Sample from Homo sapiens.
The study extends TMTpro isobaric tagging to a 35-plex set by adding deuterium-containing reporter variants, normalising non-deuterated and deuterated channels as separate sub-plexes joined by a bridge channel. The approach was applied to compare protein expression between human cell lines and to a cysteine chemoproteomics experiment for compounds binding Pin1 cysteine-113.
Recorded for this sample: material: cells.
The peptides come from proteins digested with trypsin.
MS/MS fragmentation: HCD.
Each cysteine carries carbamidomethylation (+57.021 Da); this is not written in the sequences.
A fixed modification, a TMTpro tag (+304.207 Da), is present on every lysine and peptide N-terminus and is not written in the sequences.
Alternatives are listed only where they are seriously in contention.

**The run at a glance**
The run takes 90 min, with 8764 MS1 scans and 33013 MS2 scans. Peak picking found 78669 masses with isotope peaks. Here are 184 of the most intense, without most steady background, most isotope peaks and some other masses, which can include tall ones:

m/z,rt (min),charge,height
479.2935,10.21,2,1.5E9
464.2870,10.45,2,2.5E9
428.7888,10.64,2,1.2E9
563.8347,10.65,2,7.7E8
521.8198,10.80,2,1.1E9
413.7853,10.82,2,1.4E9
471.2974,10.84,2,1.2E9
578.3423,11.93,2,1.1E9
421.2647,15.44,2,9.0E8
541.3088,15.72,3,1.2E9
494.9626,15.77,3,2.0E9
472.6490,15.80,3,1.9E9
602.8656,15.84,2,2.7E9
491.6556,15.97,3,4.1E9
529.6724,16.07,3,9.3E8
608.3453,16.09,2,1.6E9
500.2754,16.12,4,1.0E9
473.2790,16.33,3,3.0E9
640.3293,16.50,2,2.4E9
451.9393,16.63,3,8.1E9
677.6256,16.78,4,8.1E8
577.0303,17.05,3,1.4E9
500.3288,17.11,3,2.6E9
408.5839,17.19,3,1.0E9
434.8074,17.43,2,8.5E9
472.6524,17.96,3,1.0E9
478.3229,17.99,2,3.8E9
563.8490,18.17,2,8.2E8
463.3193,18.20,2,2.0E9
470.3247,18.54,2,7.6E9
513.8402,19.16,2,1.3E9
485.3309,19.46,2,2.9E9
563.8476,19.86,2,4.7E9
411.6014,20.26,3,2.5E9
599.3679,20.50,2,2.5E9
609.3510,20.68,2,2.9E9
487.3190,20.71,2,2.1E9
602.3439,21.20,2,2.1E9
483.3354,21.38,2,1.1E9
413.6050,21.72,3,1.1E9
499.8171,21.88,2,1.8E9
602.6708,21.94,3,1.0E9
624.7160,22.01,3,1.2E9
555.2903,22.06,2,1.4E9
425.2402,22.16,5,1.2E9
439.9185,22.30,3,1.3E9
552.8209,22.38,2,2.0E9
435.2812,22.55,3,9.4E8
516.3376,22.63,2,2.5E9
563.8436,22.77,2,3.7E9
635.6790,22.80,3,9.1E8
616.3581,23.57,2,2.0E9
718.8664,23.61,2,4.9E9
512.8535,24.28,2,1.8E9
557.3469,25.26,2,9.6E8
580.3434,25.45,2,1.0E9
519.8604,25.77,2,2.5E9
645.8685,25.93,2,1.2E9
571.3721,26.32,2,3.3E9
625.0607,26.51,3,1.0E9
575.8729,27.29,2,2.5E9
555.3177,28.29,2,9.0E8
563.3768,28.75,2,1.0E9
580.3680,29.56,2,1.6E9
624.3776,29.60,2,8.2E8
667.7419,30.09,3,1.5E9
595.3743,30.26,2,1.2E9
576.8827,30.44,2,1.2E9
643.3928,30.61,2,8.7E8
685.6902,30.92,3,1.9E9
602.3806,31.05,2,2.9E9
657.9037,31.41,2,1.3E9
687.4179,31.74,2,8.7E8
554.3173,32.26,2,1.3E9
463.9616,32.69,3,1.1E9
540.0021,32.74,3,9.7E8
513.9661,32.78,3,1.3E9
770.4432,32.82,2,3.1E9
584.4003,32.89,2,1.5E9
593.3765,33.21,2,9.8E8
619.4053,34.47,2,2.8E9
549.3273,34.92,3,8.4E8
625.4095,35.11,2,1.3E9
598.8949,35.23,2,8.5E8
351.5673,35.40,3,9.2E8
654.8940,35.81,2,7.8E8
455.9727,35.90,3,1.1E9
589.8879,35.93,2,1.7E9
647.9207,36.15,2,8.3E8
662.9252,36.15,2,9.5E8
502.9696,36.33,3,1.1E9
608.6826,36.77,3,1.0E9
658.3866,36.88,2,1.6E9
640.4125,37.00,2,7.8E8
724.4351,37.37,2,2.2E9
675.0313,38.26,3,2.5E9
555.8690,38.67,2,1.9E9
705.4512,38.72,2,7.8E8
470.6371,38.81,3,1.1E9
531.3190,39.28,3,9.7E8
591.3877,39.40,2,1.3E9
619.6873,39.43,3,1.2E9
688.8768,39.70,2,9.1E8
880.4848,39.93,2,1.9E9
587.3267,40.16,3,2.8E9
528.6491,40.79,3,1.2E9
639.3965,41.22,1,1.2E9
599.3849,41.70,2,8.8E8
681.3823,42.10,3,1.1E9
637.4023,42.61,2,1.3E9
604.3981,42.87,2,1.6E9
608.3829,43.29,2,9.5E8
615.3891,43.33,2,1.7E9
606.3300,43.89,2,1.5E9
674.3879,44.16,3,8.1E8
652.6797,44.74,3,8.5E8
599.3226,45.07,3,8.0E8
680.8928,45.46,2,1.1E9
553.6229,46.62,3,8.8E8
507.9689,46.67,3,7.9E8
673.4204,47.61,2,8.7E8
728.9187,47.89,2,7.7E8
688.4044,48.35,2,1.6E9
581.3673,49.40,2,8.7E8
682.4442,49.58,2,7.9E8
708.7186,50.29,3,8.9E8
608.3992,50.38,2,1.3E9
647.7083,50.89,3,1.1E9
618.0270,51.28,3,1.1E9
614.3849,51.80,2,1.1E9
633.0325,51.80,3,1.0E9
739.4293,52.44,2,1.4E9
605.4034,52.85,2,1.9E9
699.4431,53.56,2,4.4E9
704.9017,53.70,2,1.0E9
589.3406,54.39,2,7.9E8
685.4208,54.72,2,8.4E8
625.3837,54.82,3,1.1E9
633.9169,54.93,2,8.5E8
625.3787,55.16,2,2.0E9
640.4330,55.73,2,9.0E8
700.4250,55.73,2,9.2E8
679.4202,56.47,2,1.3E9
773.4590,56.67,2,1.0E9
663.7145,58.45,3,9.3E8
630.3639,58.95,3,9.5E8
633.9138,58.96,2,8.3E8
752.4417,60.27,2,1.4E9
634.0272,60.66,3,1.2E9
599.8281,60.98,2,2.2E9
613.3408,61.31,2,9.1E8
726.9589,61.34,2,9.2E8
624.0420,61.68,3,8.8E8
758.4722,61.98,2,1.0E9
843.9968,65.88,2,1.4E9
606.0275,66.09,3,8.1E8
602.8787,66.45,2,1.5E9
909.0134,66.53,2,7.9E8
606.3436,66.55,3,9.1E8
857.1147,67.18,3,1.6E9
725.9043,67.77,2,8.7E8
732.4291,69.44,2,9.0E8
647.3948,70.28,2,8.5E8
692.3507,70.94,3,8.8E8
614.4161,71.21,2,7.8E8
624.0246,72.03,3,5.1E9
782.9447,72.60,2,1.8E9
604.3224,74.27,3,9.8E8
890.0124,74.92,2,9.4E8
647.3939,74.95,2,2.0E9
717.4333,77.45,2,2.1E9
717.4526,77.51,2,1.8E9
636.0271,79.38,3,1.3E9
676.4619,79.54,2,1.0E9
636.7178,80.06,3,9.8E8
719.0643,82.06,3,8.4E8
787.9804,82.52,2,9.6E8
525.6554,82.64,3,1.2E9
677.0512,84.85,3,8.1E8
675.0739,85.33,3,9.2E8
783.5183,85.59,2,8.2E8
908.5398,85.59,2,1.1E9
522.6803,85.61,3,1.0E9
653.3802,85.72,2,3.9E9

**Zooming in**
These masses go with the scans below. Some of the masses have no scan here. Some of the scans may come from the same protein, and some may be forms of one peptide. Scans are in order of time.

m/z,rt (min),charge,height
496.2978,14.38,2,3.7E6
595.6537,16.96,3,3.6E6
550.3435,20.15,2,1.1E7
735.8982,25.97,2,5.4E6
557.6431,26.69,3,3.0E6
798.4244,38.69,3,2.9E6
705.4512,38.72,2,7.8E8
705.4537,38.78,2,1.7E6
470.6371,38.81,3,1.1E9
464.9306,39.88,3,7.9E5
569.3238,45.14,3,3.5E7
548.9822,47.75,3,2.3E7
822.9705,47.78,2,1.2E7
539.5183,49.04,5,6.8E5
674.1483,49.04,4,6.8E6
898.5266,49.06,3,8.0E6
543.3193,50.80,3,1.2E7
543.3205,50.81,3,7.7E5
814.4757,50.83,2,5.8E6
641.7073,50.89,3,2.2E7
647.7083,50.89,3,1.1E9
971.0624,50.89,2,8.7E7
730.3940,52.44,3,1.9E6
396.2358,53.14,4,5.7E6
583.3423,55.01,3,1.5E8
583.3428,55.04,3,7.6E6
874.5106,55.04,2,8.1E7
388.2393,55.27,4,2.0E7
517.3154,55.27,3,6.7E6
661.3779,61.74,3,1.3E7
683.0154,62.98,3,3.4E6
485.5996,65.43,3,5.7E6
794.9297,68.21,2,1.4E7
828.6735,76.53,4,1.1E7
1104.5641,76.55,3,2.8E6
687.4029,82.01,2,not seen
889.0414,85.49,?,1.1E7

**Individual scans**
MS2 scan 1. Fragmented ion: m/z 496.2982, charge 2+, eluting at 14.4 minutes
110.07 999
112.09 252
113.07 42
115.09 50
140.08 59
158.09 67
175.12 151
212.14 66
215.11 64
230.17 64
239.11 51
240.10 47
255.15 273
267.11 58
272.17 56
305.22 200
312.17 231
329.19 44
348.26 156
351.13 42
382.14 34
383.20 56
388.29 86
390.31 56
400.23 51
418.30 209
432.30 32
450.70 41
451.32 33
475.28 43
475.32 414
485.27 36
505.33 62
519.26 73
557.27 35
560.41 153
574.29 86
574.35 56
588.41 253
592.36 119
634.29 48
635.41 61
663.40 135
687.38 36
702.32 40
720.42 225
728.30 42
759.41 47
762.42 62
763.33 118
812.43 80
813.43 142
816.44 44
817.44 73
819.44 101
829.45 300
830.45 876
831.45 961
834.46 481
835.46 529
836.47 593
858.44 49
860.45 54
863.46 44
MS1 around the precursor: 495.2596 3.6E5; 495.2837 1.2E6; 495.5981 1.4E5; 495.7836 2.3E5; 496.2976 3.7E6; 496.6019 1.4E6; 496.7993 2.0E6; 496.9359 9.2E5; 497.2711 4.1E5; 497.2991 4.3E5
Top candidate: LSSAGPR
Certainty: 0.99
Fragment annotation: y1 at 175.12, y2 at 272.17, y3 at 329.19, y4 at 400.23, y6 at 574.29, b1 at 418.30, b2 at 505.33, b3 at 592.36, b4 at 663.40, b5 at 720.42, y1-NH3 at 158.09, y2-NH3 at 255.15, y3-NH3 at 312.17, y4-NH3 at 383.20, y6-NH3 at 557.27, b3-H2O at 574.35, a1 at 390.31, a4 at 635.41, Imm-R-NH3 at 112.09, cleaved tag at 305.22

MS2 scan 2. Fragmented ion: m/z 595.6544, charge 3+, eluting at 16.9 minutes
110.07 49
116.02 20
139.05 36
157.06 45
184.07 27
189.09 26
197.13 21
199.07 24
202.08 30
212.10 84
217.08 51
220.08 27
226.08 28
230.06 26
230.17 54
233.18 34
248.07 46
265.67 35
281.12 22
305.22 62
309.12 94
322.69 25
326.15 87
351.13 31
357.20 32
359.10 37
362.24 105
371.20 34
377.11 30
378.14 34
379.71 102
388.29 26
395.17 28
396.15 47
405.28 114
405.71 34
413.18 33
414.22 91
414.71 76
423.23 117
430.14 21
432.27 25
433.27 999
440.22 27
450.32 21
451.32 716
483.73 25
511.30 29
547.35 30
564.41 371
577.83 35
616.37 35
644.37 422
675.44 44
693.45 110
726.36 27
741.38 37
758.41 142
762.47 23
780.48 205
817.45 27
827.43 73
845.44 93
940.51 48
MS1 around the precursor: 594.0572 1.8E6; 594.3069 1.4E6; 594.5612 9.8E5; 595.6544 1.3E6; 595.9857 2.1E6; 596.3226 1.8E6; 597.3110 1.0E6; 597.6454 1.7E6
Top candidate: GAPNNSCSEIK
Certainty: 0.99
Fragment annotation: y1 at 451.32, y2 at 564.41, y3 at 693.45, y4 at 780.48, y5 at 940.51, b1 at 362.24, b2 at 433.27, b4 at 644.37, b5 at 758.41, b6 at 845.44, y3-H2O at 675.44, y4-H2O at 762.47, b5-NH3 at 741.38, b6-H2O at 827.43, a2 at 405.28, a4 at 616.37, a6 at 817.45, internal NS-H2O at 184.07, internal SE-CO at 189.09, internal SE-H2O at 199.07, internal NS at 202.08, internal PN at 212.10, internal SE at 217.08, internal SC-CO at 220.08, internal SC-H2O at 230.06, internal SC at 248.07, internal PNN at 326.15, internal CSE-H2O at 359.10, internal CSE at 377.11, internal PNNS at 413.18, cleaved tag at 305.22

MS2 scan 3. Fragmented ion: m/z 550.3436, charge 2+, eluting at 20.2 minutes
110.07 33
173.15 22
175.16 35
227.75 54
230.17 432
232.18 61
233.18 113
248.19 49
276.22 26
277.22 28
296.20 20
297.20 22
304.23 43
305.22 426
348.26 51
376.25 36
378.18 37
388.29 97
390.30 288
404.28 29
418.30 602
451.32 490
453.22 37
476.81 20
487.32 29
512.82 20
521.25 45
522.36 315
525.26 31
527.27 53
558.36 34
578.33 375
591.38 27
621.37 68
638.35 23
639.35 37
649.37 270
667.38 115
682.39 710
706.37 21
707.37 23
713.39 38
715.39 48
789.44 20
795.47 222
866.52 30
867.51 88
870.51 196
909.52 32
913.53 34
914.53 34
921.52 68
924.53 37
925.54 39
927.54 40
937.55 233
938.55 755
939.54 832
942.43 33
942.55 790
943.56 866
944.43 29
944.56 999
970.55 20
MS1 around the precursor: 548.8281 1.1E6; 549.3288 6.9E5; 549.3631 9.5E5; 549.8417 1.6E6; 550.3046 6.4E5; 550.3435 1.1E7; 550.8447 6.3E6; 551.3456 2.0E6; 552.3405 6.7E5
Top candidate: not identified

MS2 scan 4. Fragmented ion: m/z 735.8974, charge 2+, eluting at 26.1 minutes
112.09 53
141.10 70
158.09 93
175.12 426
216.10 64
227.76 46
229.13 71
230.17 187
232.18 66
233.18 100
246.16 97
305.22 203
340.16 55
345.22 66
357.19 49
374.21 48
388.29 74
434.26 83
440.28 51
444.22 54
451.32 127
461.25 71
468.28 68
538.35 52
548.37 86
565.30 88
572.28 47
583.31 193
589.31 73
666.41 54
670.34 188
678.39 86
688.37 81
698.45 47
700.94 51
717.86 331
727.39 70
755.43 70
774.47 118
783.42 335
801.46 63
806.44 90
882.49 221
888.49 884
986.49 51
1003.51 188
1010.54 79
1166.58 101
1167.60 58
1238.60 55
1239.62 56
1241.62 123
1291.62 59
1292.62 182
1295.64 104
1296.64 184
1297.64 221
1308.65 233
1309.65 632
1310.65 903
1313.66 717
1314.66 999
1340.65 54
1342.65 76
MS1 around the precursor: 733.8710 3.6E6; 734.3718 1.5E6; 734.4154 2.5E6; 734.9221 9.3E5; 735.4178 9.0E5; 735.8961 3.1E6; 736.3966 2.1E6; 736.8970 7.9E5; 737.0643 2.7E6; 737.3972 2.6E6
Top candidate: YDSLVQSQAR
Certainty: 0.99
Fragment annotation: y1 at 175.12, y2 at 246.16, y3 at 374.21, y4 at 461.25, y5 at 589.31, y6 at 688.37, y7 at 801.46, y8 at 888.49, y9 at 1003.51, b1 at 468.28, b2 at 583.31, b3 at 670.34, b4 at 783.42, b5 at 882.49, b6 at 1010.54, y1-NH3 at 158.09, y2-NH3 at 229.13, y3-NH3 at 357.19, y4-NH3 at 444.22, y5-NH3 at 572.28, y9-NH3 at 986.49, b2-H2O at 565.30, a1 at 440.28, a4 at 755.43, precursor-NH3(2+) at 727.39, Imm-R-NH3 at 112.09, cleaved tag at 305.22

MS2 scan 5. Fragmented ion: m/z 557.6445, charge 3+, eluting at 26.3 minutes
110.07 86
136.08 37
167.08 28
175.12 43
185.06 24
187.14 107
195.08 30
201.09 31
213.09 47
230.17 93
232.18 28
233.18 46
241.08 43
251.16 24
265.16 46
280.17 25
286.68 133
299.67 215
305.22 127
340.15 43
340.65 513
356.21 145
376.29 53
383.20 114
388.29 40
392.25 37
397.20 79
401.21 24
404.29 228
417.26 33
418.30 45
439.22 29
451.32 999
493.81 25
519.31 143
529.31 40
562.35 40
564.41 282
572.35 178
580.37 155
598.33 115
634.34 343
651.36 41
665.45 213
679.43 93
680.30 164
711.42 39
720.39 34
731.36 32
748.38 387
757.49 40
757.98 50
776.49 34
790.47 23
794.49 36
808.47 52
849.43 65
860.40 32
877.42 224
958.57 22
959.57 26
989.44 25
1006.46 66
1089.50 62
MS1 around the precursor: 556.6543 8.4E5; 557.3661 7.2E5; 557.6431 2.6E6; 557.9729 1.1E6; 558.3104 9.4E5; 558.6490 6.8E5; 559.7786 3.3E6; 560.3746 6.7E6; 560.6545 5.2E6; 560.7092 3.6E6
Top candidate: VDDNEETIK
Certainty: 0.99
Fragment annotation: y1 at 451.32, y2 at 564.41, y3 at 665.45, y4 at 794.49, b1 at 404.29, b2 at 519.31, b3 at 634.34, b4 at 748.38, b5 at 877.42, b6 at 1006.46, y4-H2O at 776.49, b4-NH3 at 731.36, b5-NH3 at 860.40, b6-NH3 at 989.44, b7-H2O at 1089.50, a1 at 376.29, a4 at 720.39, a5 at 849.43, cleaved tag at 305.22

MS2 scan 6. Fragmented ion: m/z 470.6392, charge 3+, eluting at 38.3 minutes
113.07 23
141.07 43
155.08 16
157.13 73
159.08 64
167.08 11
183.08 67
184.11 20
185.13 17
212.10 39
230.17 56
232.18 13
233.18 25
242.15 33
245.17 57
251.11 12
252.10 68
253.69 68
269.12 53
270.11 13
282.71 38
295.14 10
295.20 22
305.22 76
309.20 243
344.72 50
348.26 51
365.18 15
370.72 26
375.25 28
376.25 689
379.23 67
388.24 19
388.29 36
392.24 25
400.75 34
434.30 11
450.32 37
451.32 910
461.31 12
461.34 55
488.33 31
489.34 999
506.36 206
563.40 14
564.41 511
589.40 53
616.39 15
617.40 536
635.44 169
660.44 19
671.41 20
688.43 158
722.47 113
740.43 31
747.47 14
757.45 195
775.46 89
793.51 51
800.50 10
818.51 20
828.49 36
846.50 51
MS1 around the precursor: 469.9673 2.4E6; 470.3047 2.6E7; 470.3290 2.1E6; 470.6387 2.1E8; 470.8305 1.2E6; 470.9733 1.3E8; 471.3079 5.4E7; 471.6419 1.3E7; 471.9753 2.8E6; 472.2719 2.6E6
Top candidate: ALQASALK
Certainty: 0.99
Fragment annotation: y1 at 451.32, y2 at 564.41, y2(2+) at 282.71, y3 at 635.44, y4 at 722.47, y5 at 793.51, b1 at 376.25, b2 at 489.34, b3 at 617.40, b4 at 688.43, b5 at 775.46, b6 at 846.50, y1-NH3 at 434.30, b4-NH3 at 671.41, b5-H2O at 757.45, b6-H2O at 828.49, a1 at 348.26, a2 at 461.34, a3 at 589.40, a4 at 660.44, a5 at 747.47, a6 at 818.51, internal AS-H2O at 141.07, internal AL-CO at 157.13, internal AS at 159.08, internal AL at 185.13, internal LQ at 242.15, cleaved tag at 305.22

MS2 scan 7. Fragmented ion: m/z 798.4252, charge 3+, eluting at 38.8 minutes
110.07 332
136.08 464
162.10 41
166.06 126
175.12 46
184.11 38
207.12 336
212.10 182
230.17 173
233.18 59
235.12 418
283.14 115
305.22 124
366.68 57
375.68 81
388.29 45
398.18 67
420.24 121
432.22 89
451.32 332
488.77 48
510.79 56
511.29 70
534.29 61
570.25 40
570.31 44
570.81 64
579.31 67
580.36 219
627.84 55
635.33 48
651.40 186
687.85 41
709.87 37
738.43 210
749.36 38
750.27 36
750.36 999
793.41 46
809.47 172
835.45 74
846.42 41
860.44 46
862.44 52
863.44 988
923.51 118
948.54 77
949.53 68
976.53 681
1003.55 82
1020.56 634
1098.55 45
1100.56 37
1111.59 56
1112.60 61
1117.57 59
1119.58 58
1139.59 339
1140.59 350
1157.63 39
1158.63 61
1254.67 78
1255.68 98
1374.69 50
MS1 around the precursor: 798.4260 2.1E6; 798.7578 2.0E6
Top candidate: DNTDLIYPHPNASAEK
Certainty: 0.99
Fragment annotation: y1 at 451.32, y2 at 580.36, y3 at 651.40, y4 at 738.43, y5 at 809.47, y6 at 923.51, y7 at 1020.56, y7(2+) at 510.79, y8 at 1157.63, y8(2+) at 579.31, y9 at 1254.67, y9(2+) at 627.84, b1 at 420.24, b2 at 534.29, b3 at 635.33, b4 at 750.36, b5 at 863.44, b6 at 976.53, b7 at 1139.59, y7-NH3 at 1003.55, y8-NH3 at 1140.59, y8-H2O(2+) at 570.31, y8-NH3(2+) at 570.81, b5-NH3 at 846.42, a5 at 835.45, a6 at 948.54, a7 at 1111.59, internal PN-CO at 184.11, internal PH-CO at 207.12, internal PN at 212.10, internal PH at 235.12, internal PNA at 283.14, internal YPH at 398.18, internal PNASAE at 570.25, Imm-H at 110.07, Imm-Y at 136.08, cleaved tag at 305.22, y7(2+) 13C at 511.29, a7 13C at 1112.60, y9 13C at 1255.68

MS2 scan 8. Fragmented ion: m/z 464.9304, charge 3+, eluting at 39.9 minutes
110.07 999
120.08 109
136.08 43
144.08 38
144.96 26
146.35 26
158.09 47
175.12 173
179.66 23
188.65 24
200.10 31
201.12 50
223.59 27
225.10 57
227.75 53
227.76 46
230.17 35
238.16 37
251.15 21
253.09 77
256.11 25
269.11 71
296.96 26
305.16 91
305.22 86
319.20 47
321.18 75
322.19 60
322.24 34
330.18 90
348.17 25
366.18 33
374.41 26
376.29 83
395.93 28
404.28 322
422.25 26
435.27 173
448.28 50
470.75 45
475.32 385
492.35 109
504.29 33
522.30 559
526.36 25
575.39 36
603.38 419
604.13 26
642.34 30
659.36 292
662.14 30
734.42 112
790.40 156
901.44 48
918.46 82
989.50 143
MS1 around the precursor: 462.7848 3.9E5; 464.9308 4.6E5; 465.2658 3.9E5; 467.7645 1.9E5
Top candidate: VAQMHSLFR
Certainty: 0.99
Fragment annotation: y1 at 175.12, y2 at 322.19, y3 at 435.27, y4 at 522.30, y5 at 659.36, y5(2+) at 330.18, y6 at 790.40, y7 at 918.46, y8 at 989.50, b1 at 404.28, b2 at 475.32, b3 at 603.38, b4 at 734.42, y1-NH3 at 158.09, y2-NH3 at 305.16, y4-H2O at 504.29, y5-NH3 at 642.34, y5-H2O(2+) at 321.18, y7-NH3 at 901.44, b6-H2O(2+) at 470.75, a1 at 376.29, a3 at 575.39, internal AQ at 200.10, internal SL at 201.12, internal HS at 225.10, internal MH at 269.11, Imm-H at 110.07, Imm-F at 120.08, cleaved tag at 305.22

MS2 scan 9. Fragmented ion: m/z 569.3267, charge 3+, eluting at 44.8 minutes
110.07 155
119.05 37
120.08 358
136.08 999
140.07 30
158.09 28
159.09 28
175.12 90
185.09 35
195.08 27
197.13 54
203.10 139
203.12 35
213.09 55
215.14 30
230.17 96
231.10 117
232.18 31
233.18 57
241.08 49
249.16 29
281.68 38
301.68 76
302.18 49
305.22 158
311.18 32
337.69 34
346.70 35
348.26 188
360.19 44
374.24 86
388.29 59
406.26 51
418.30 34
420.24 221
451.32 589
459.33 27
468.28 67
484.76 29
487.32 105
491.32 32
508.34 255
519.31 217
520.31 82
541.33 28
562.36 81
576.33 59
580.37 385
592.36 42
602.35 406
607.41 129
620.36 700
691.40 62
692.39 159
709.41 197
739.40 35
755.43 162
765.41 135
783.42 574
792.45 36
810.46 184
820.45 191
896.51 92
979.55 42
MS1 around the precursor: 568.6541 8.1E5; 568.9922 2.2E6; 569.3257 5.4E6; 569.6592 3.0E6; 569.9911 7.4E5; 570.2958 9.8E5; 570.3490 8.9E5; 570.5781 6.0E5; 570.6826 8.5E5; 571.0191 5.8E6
Top candidate: DVTYLTEEK
Certainty: 0.90
Fragment annotation: y1 at 451.32, y2 at 580.37, y3 at 709.41, y4 at 810.46, b1 at 420.24, b2 at 519.31, b3 at 620.36, b4 at 783.42, b5 at 896.51, y2-H2O at 562.36, y2-H2O(2+) at 281.68, y3-H2O at 691.40, y3-NH3(2+) at 346.70, y4-H2O at 792.45, b3-H2O at 602.35, b4-H2O at 765.41, b6-H2O at 979.55, a2 at 491.32, a3 at 592.36, a4 at 755.43, internal LT-H2O at 197.13, internal TE-CO at 203.10, internal TE-H2O at 213.09, internal LT at 215.14, internal TE at 231.10, Imm-Y at 136.08, cleaved tag at 305.22

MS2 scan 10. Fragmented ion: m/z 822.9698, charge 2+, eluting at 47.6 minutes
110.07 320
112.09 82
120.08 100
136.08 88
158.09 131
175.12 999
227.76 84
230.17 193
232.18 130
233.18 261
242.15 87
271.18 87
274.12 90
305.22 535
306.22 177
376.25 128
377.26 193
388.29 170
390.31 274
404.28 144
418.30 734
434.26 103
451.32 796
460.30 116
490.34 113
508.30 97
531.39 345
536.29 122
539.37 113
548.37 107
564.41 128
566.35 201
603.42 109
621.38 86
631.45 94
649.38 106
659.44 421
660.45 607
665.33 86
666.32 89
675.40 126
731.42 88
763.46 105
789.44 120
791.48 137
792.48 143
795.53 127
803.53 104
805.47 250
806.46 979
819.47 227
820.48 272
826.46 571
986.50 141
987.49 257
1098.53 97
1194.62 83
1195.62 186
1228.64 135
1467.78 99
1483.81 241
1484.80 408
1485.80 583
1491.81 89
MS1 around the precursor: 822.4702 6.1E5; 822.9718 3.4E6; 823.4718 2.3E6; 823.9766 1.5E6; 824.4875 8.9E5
Top candidate: LLQCPYDK
Certainty: 0.98
Fragment annotation: y1 at 451.32, y2 at 566.35, y4 at 826.46, y5 at 986.50, b1 at 418.30, b2 at 531.39, b3 at 659.44, b4 at 819.47, b7 at 1194.62, a1 at 390.31, a3 at 631.45, a4 at 791.48, Imm-Y at 136.08, cleaved tag at 305.22

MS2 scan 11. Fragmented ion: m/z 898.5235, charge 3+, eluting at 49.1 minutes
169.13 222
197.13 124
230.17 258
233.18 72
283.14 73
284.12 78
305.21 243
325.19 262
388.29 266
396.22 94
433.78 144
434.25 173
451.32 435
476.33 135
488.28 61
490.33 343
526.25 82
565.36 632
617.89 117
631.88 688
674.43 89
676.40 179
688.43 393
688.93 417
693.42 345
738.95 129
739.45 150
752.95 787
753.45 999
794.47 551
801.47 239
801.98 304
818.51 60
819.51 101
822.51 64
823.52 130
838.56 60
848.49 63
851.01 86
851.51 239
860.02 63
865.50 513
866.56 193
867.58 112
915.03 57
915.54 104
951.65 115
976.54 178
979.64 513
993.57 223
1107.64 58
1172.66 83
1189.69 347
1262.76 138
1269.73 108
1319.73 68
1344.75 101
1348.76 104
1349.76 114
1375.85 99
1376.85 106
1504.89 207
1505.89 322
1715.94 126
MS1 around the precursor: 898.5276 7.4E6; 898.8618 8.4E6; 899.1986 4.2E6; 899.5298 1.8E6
Top candidate: EKLPGELEPVQATQNK
Certainty: 0.90
Fragment annotation: y1 at 451.32, y2 at 565.36, y3 at 693.42, y4 at 794.47, y5 at 865.50, y6 at 993.57, y8 at 1189.69, b1 at 434.25, b2 at 866.56, b2(2+) at 433.78, b3 at 979.64, b3(2+) at 490.33, b6 at 1262.76, b6(2+) at 631.88, b7 at 1375.85, b7(2+) at 688.43, b8 at 1504.89, b8(2+) at 752.95, b9(2+) at 801.47, b10(2+) at 851.01, b11(2+) at 915.03, y3-NH3 at 676.40, y5-NH3 at 848.49, y6-NH3 at 976.54, y6-H2O(2+) at 488.28, y8-NH3 at 1172.66, a2 at 838.56, a3 at 951.65, internal PV-CO at 169.13, internal PV at 197.13, internal PGE at 284.12, internal PVQ at 325.19, internal PVQA at 396.22, internal PGELE at 526.25, cleaved tag at 305.21, b7(2+) 13C at 688.93, b8(2+) 13C at 753.45, b9(2+) 13C at 801.98, b11(2+) 13C at 915.54, b7 13C at 1376.85, b8 13C at 1505.89

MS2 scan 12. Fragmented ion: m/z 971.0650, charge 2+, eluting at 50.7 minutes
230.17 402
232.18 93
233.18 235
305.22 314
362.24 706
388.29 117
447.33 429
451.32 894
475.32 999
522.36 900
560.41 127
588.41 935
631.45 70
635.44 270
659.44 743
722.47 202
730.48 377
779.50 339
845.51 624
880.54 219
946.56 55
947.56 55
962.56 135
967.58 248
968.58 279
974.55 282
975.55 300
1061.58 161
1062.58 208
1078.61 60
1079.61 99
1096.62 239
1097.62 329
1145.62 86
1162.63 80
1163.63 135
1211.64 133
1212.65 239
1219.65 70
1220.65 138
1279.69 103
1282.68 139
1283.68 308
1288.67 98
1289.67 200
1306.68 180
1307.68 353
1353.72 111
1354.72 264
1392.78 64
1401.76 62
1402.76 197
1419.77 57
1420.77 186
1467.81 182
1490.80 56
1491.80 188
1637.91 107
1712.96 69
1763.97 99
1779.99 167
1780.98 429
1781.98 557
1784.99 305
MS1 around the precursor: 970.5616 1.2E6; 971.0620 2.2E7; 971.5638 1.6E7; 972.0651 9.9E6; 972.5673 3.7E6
Top candidate: GILAADESTGSIAK
Certainty: 0.99
Fragment annotation: y1 at 451.32, y2 at 522.36, y3 at 635.44, y4 at 722.47, y5 at 779.50, y6 at 880.54, y7 at 967.58, y8 at 1096.62, y9 at 1211.64, y10 at 1282.68, y11 at 1353.72, b1 at 362.24, b2 at 475.32, b3 at 588.41, b4 at 659.44, b5 at 730.48, b6 at 845.51, b7 at 974.55, b8 at 1061.58, b9 at 1162.63, b10 at 1219.65, b11 at 1306.68, b12 at 1419.77, b13 at 1490.80, y8-H2O at 1078.61, b11-H2O at 1288.67, b12-H2O at 1401.76, a2 at 447.33, a3 at 560.41, a4 at 631.45, a7 at 946.56, cleaved tag at 305.22, a7 13C at 947.56, y7 13C at 968.58, b7 13C at 975.55, b8 13C at 1062.58

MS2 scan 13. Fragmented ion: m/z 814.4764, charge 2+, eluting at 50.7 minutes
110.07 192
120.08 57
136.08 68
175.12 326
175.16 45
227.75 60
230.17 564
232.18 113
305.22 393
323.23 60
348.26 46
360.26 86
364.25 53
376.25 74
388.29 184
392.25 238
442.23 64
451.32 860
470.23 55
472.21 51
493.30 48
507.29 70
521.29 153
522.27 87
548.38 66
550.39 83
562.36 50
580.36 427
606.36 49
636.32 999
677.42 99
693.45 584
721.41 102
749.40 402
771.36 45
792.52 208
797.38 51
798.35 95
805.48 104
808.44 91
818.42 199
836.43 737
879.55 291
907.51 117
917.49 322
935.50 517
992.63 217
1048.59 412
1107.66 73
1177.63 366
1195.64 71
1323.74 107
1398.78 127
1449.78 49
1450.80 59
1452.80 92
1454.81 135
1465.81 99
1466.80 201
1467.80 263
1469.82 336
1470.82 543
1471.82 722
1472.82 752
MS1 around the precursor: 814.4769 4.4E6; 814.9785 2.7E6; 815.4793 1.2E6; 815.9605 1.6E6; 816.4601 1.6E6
Top candidate: SEDLSVLEK
Certainty: 0.99
Fragment annotation: y1 at 451.32, y2 at 580.36, y3 at 693.45, y4 at 792.52, y5 at 879.55, y6 at 992.63, y7 at 1107.66, b1 at 392.25, b2 at 521.29, b3 at 636.32, b4 at 749.40, b5 at 836.43, b6 at 935.50, b7 at 1048.59, b8 at 1177.63, y2-H2O at 562.36, b5-H2O at 818.42, b6-H2O at 917.49, a1 at 364.25, a2 at 493.30, a4 at 721.41, a5 at 808.44, a6 at 907.51, precursor-H2O(2+) at 805.48, cleaved tag at 305.22

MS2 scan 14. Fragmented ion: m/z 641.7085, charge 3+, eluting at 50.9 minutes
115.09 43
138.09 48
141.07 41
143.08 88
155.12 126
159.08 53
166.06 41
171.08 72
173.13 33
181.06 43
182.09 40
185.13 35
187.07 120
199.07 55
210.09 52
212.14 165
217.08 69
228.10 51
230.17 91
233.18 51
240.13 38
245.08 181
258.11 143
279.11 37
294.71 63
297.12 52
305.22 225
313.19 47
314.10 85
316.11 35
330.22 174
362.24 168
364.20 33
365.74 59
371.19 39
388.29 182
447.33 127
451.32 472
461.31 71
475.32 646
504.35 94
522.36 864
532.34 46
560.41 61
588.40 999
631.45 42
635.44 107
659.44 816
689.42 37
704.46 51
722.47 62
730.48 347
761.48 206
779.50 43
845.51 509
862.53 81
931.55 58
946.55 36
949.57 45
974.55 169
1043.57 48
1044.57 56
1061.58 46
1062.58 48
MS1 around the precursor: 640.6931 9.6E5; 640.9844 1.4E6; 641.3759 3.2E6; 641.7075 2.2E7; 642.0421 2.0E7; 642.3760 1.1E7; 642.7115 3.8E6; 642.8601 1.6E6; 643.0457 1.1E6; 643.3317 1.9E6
Top candidate: no confident match

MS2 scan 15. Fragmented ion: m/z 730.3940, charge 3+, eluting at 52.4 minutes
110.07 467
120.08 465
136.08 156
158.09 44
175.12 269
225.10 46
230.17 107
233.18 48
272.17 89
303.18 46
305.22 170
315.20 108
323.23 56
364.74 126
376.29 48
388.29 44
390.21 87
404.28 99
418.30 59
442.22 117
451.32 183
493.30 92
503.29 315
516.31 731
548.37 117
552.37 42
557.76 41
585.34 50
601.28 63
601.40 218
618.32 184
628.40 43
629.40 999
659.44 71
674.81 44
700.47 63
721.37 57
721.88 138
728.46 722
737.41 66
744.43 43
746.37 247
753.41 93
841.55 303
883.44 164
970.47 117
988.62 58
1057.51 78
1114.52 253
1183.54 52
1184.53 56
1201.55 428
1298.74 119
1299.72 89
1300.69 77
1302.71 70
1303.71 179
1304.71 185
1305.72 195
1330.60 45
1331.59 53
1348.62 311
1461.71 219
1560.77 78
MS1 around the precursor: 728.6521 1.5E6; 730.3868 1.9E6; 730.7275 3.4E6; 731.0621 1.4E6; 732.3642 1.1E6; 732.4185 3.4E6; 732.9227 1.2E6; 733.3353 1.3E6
Top candidate: PNIVLFSGSSHQDLSQR
Certainty: 0.99
Fragment annotation: y1 at 175.12, y2 at 303.18, y3 at 390.21, y4 at 503.29, y5 at 618.32, y6 at 746.37, y7 at 883.44, y7(2+) at 442.22, y8 at 970.47, y10 at 1114.52, y10(2+) at 557.76, y11 at 1201.55, y11(2+) at 601.28, y12 at 1348.62, y12(2+) at 674.81, y13 at 1461.71, y14 at 1560.77, b2 at 516.31, b3 at 629.40, b4 at 728.46, b5 at 841.55, b6 at 988.62, y1-NH3 at 158.09, y11-H2O at 1183.54, y11-NH3 at 1184.53, y12-NH3 at 1331.59, a3 at 601.40, a4 at 700.47, internal SH at 225.10, Imm-H at 110.07, Imm-F at 120.08, cleaved tag at 305.22

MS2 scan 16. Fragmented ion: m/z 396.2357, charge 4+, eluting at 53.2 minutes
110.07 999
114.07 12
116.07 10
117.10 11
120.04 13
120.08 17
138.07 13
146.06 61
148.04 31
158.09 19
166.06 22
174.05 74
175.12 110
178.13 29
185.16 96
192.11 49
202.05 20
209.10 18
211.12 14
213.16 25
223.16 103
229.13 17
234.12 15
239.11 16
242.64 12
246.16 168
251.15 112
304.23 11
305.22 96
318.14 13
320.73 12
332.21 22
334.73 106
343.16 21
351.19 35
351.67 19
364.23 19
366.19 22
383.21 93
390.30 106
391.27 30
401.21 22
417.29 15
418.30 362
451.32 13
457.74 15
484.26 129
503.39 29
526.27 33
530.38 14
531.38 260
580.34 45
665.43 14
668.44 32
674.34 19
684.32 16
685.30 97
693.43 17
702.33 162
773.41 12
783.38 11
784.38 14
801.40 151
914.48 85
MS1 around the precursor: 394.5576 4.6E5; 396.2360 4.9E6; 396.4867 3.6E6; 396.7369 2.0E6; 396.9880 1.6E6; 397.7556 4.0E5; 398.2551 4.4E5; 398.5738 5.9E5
Top candidate: LLHLVW(diox)THAR
Certainty: 0.90
Fragment annotation: y1 at 175.12, y2 at 246.16, y3 at 383.21, y3(2+) at 192.11, y4 at 484.26, y4(2+) at 242.64, y5 at 702.33, y5(2+) at 351.67, y6 at 801.40, y6(2+) at 401.21, y7 at 914.48, y7(2+) at 457.74, y8(2+) at 526.27, y8(3+) at 351.19, b1 at 418.30, b2 at 531.38, b3 at 668.44, b3(2+) at 334.73, b4(2+) at 391.27, y1-NH3 at 158.09, y2-NH3 at 229.13, y3-NH3 at 366.19, y4-NH3(2+) at 234.12, y5-H2O at 684.32, y5-NH3 at 685.30, y5-NH3(2+) at 343.16, y6-H2O at 783.38, y6-NH3 at 784.38, a1 at 390.30, a2 at 503.39, internal LV-CO at 185.16, internal HA at 209.10, internal TH-CO at 211.12, internal LV at 213.16, internal LH-CO at 223.16, internal TH at 239.11, internal LH at 251.15, internal VW(diox) at 318.14, internal LHL at 364.23, Imm-H at 110.07, cleaved tag at 305.22

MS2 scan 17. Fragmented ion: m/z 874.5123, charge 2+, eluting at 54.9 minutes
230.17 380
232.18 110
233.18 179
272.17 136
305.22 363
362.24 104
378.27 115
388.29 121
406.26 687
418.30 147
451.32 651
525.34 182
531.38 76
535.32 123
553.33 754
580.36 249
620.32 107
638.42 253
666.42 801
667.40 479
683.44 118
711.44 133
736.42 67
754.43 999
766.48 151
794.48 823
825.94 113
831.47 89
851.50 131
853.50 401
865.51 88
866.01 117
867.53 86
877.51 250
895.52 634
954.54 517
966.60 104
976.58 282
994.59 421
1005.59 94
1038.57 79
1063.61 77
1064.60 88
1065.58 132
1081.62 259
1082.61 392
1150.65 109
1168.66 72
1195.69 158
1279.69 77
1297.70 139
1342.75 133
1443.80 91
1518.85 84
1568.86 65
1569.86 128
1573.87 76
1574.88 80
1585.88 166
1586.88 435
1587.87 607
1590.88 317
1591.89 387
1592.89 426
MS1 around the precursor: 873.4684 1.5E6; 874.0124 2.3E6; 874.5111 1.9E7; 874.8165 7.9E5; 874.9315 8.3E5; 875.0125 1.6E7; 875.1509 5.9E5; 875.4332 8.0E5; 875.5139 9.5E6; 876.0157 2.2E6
Top candidate: TFLQTVSSEK
Certainty: 0.99
Fragment annotation: y1 at 451.32, y2 at 580.36, y3 at 667.40, y4 at 754.43, y5 at 853.50, y6 at 954.54, y7 at 1082.61, y8 at 1195.69, y9 at 1342.75, b1 at 406.26, b2 at 553.33, b3 at 666.42, b4 at 794.48, b5 at 895.52, b6 at 994.59, b7 at 1081.62, b8 at 1168.66, b9 at 1297.70, y4-H2O at 736.42, y7-NH3 at 1065.58, b2-H2O at 535.32, b5-H2O at 877.51, b6-H2O at 976.58, b7-H2O at 1063.61, b7-NH3 at 1064.60, b8-H2O at 1150.65, b9-H2O at 1279.69, a1 at 378.27, a2 at 525.34, a3 at 638.42, a4 at 766.48, a5 at 867.53, a6 at 966.60, precursor-H2O(2+) at 865.51, precursor-NH3(2+) at 866.01, cleaved tag at 305.22

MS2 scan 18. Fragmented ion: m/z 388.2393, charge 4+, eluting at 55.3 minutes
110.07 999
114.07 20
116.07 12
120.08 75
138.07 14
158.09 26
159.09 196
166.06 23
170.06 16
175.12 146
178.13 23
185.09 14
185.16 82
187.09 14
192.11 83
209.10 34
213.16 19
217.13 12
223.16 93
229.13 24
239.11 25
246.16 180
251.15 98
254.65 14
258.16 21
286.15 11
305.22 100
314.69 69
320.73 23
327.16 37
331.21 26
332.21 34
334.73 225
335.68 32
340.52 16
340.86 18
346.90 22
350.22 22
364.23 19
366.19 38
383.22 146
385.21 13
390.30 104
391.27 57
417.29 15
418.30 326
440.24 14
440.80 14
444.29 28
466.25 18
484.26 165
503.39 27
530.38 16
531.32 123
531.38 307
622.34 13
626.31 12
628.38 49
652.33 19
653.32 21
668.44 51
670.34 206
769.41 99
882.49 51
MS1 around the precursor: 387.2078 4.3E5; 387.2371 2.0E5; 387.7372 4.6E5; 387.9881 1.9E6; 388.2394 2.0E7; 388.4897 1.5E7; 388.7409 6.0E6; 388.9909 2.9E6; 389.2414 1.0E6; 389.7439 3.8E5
Relative to scan 16, the neutral mass is about 31.99 Da lighter. The peaks in common include scan 16's b3, b3(2+), b4(2+), y1, y2, y3, y3(2+) and y4. Shifted by that mass, divided by the ion's charge: that scan's y5 to 670.34, y5(2+) to 335.68, y6 to 769.41, y6(2+) to 385.21, y7 to 882.49.
Top candidate: LLHLVWTHAR
Certainty: 0.99
Fragment annotation: y1 at 175.12, y2 at 246.16, y3 at 383.22, y3(2+) at 192.11, y4 at 484.26, y5 at 670.34, y5(2+) at 335.68, y6 at 769.41, y6(2+) at 385.21, y7 at 882.49, y8(3+) at 340.52, b1 at 418.30, b2 at 531.38, b3 at 668.44, b3(2+) at 334.73, b4(2+) at 391.27, b5(2+) at 440.80, y1-NH3 at 158.09, y2-NH3 at 229.13, y3-NH3 at 366.19, y4-H2O at 466.25, y5-H2O at 652.33, y5-NH3 at 653.32, y5-NH3(2+) at 327.16, a1 at 390.30, a2 at 503.39, internal LV-CO at 185.16, internal HA at 209.10, internal LV at 213.16, internal LH-CO at 223.16, internal TH at 239.11, internal LH at 251.15, internal VW-CO at 258.16, internal VW at 286.15, internal HLV at 350.22, internal LHL at 364.23, Imm-H at 110.07, Imm-W at 159.09, cleaved tag at 305.22, y8(3+) 13C at 340.86

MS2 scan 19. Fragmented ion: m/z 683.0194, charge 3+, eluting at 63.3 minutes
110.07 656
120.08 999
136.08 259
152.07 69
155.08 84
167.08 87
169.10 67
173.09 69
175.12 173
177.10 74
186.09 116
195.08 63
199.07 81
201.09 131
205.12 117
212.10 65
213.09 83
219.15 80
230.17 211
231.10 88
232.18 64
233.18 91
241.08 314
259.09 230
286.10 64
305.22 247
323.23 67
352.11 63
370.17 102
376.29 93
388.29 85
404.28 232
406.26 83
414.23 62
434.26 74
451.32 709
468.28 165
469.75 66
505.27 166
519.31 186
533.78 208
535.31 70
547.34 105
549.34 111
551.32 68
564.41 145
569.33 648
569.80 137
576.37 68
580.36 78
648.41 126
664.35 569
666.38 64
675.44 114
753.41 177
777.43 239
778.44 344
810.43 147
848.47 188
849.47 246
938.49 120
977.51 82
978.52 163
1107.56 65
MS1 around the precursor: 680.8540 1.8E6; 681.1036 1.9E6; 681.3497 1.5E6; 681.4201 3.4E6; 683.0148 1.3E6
Top candidate: YTPSGQAGAAASESLFVS
Certainty: 0.85
Lower-ranked matches: another sequence or form (confidence 0.15)
Fragment annotation: y2 at 205.12, b1 at 468.28, b2 at 569.33, b3 at 666.38, b4 at 753.41, b5 at 810.43, b6 at 938.49, b2-H2O at 551.32, internal PSGQ at 370.17, Imm-F at 120.08, Imm-Y at 136.08, cleaved tag at 305.22

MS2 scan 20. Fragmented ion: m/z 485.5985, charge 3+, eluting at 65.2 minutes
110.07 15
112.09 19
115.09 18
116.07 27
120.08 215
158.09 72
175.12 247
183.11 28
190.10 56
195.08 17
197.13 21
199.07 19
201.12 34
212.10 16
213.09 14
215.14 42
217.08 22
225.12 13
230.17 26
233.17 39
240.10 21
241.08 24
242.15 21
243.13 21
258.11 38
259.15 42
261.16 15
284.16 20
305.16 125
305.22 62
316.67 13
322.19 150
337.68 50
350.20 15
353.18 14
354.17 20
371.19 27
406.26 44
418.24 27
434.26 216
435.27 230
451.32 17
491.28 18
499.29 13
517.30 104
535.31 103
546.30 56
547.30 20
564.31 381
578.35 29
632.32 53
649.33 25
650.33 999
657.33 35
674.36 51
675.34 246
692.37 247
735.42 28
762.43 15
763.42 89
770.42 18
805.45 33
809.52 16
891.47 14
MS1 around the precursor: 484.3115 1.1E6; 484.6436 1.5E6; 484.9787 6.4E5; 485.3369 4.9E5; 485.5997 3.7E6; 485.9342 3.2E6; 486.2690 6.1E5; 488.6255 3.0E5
Top candidate: ETDLQELFR
Certainty: 0.99
Fragment annotation: y1 at 175.12, y2 at 322.19, y3 at 435.27, y4 at 564.31, y5 at 692.37, y6 at 805.45, b1 at 434.26, b2 at 535.31, b3 at 650.33, b4 at 763.42, b5 at 891.47, y1-NH3 at 158.09, y2-NH3 at 305.16, y3-NH3 at 418.24, y4-H2O at 546.30, y5-H2O at 674.36, y5-NH3 at 675.34, y5-H2O(2+) at 337.68, b2-H2O at 517.30, b3-H2O at 632.32, a1 at 406.26, a4 at 735.42, internal TD-H2O at 199.07, internal EL-CO at 215.14, internal TD at 217.08, internal EL-H2O at 225.12, internal LF-CO at 233.17, internal QE-H2O at 240.10, internal LQ at 242.15, internal EL at 243.13, internal QE at 258.11, internal LF at 261.16, internal LQE-H2O at 353.18, internal LQE at 371.19, Imm-R-NH3 at 112.09, Imm-F at 120.08, cleaved tag at 305.22

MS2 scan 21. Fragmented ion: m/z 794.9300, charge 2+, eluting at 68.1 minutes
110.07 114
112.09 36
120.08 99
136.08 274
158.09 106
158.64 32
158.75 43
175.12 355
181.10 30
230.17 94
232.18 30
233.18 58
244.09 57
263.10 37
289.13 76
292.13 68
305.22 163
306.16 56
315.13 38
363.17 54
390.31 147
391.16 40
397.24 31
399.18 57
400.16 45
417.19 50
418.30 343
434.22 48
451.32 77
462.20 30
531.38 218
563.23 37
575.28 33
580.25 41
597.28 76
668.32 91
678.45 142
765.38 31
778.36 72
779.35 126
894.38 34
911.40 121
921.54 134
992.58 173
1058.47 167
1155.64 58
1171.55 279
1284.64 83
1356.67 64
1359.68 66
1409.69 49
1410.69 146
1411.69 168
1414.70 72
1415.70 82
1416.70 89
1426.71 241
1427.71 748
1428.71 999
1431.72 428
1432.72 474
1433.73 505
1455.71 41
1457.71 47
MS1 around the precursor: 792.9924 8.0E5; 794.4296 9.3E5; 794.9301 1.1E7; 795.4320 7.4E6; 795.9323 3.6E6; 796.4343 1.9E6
Top candidate: LLFDQAYQMR
Certainty: 0.99
Fragment annotation: y1 at 175.12, y2 at 306.16, y3 at 434.22, y4 at 597.28, y5 at 668.32, y7 at 911.40, y8 at 1058.47, y9 at 1171.55, b1 at 418.30, b2 at 531.38, b3 at 678.45, b5 at 921.54, b6 at 992.58, b7 at 1155.64, y1-NH3 at 158.09, y2-NH3 at 289.13, y3-NH3 at 417.19, y4-NH3 at 580.25, y6-NH3 at 779.35, y7-NH3 at 894.38, a1 at 390.31, internal DQA at 315.13, internal QAY at 363.17, internal FDQ at 391.16, internal FDQA at 462.20, Imm-R-NH3 at 112.09, Imm-F at 120.08, Imm-Y at 136.08, cleaved tag at 305.22

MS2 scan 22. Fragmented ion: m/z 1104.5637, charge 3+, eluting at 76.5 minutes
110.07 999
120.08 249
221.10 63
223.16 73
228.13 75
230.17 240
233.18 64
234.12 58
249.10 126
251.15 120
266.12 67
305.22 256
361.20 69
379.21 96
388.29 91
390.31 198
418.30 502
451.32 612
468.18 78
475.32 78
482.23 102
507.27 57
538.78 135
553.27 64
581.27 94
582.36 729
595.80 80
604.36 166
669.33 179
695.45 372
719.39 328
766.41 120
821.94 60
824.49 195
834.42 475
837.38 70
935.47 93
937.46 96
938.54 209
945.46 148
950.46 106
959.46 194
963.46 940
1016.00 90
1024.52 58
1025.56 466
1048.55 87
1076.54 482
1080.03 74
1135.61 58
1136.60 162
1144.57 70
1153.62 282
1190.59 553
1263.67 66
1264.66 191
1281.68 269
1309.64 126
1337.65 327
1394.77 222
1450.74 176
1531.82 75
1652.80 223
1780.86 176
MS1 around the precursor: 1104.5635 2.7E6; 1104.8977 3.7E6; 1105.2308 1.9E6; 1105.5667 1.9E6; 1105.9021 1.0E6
Top candidate: IGEDDEINFLSDQHLQQSNEIMK
Certainty: 0.99
Fragment annotation: y1 at 451.32, y2 at 582.36, y3 at 695.45, y4 at 824.49, y5 at 938.54, y6 at 1025.56, y7 at 1153.62, y8 at 1281.68, y9 at 1394.77, y10 at 1531.82, y10(2+) at 766.41, b1 at 418.30, b2 at 475.32, b3 at 604.36, b4 at 719.39, b5 at 834.42, b6 at 963.46, b7 at 1076.54, b8 at 1190.59, b9 at 1337.65, b10 at 1450.74, b12 at 1652.80, b13 at 1780.86, b14(2+) at 959.46, b15(2+) at 1016.00, b16(2+) at 1080.03, y7-H2O at 1135.61, y7-NH3 at 1136.60, y8-H2O at 1263.67, y8-NH3 at 1264.66, y11-NH3(2+) at 821.94, b14-H2O(2+) at 950.46, a1 at 390.31, a6 at 935.47, a7 at 1048.55, internal HL-CO at 223.16, internal IN at 228.13, internal HL at 251.15, internal QH at 266.12, internal QHL at 379.21, internal SDQH at 468.18, internal QHLQ at 507.27, Imm-H at 110.07, Imm-F at 120.08, cleaved tag at 305.22

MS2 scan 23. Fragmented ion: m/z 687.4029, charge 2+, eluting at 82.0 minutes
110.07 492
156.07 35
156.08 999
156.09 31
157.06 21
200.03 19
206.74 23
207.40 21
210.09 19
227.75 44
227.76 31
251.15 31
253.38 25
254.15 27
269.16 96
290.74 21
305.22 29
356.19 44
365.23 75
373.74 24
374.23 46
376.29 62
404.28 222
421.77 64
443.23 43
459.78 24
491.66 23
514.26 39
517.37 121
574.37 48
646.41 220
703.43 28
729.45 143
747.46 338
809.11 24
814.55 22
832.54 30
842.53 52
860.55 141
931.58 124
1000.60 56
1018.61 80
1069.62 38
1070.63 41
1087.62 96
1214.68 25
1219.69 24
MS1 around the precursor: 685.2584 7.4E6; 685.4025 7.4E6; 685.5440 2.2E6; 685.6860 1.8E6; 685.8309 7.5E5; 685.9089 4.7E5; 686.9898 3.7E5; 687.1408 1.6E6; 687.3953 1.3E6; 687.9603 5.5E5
Top candidate: VLETLASSLH
Certainty: 0.99
Fragment annotation: y1 at 156.08, y2 at 269.16, y3 at 356.19, y4 at 443.23, y5 at 514.26, b1 at 404.28, b2 at 517.37, b3 at 646.41, b4 at 747.46, b5 at 860.55, b6 at 931.58, b7 at 1018.61, y2-H2O at 251.15, b4-H2O at 729.45, b5-H2O at 842.53, b7-H2O at 1000.60, b8-H2O at 1087.62, a1 at 376.29, a5 at 832.54, Imm-H at 110.07, cleaved tag at 305.22

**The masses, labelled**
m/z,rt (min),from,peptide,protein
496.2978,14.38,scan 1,LSSAGPR,ATAD2
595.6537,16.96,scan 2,GAPNNSCSEIK,UBE3A
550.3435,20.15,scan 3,not assigned,-
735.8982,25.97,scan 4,YDSLVQSQAR,CDK5RAP2
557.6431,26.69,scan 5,VDDNEETIK,AK1
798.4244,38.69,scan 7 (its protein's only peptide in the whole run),DNTDLIYPHPNASAEK,TBC1D2B (rests on one peptide)
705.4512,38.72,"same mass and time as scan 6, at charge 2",ALQASALK,ALDOA
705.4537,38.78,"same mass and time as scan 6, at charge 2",ALQASALK,ALDOA
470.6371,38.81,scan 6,ALQASALK,ALDOA
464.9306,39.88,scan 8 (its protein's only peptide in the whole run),VAQMHSLFR,SOWAHD (rests on one peptide)
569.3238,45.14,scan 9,DVTYLTEEK,UBE3A
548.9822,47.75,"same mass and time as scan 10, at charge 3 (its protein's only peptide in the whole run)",LLQCPYDK,GTSF1 (rests on one peptide)
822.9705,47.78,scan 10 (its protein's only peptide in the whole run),LLQCPYDK,GTSF1 (rests on one peptide)
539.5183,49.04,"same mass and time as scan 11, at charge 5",EKLPGELEPVQATQNK,EIF3G
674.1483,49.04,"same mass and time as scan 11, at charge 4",EKLPGELEPVQATQNK,EIF3G
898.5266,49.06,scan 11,EKLPGELEPVQATQNK,EIF3G
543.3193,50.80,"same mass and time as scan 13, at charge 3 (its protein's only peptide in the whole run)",SEDLSVLEK,GPATCH11 (rests on one peptide)
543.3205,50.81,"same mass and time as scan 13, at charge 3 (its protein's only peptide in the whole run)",SEDLSVLEK,GPATCH11 (rests on one peptide)
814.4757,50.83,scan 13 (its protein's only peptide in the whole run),SEDLSVLEK,GPATCH11 (rests on one peptide)
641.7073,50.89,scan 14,not assigned,-
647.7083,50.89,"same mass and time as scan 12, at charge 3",GILAADESTGSIAK,ALDOA
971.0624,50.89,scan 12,GILAADESTGSIAK,ALDOA
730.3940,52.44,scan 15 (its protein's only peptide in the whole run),PNIVLFSGSSHQDLSQR,PRPS2 (rests on one peptide)
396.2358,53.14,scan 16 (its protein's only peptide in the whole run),LLHLVW(diox)THAR,USP22 (rests on one peptide)
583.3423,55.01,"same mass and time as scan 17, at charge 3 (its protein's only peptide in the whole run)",TFLQTVSSEK,MRPL53 (rests on one peptide)
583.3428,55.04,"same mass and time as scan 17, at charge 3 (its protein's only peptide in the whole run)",TFLQTVSSEK,MRPL53 (rests on one peptide)
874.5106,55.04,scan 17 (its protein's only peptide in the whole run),TFLQTVSSEK,MRPL53 (rests on one peptide)
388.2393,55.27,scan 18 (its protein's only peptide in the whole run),LLHLVWTHAR,USP22 (rests on one peptide)
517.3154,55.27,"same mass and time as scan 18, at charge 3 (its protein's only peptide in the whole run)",LLHLVWTHAR,USP22 (rests on one peptide)
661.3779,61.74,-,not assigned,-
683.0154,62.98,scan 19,YTPSGQAGAAASESLFVS,ALDOA
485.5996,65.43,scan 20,ETDLQELFR,EIF3G
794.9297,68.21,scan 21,LLFDQAYQMR,ATAD2
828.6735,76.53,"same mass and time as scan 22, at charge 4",IGEDDEINFLSDQHLQQSNEIMK,CDK5RAP2
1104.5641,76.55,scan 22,IGEDDEINFLSDQHLQQSNEIMK,CDK5RAP2
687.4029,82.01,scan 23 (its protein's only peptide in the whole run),VLETLASSLH,LRRC41 (rests on one peptide)
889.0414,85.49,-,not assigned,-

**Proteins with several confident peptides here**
- Scans 1 and 21: 2 peptides of ATPase family AAA domain-containing protein 2 (ATAD2, Q6PL18). These scans cover residues 335-341 and 515-524 of its 1390 residues.
- Scans 2 and 9: 2 peptides of Ubiquitin-protein ligase E3A (UBE3A, Q05086). These scans cover residues 102-112 and 124-132 of its 875 residues.
- Scans 4 and 22: 2 peptides of CDK5 regulatory subunit-associated protein 2 (CDK5RAP2, Q96SN8). These scans cover residues 715-737 and 1242-1251 of its 1893 residues.
- Scans 6, 12 and 19: 3 peptides of Fructose-bisphosphate aldolase A (ALDOA, P04075). These scans cover residues 29-42, 305-312 and 343-360 of its 364 residues.
- Scans 11 and 20: 2 peptides of Eukaryotic translation initiation factor 3 subunit G (EIF3G, O75821). These scans cover residues 194-209 and 252-260 of its 320 residues.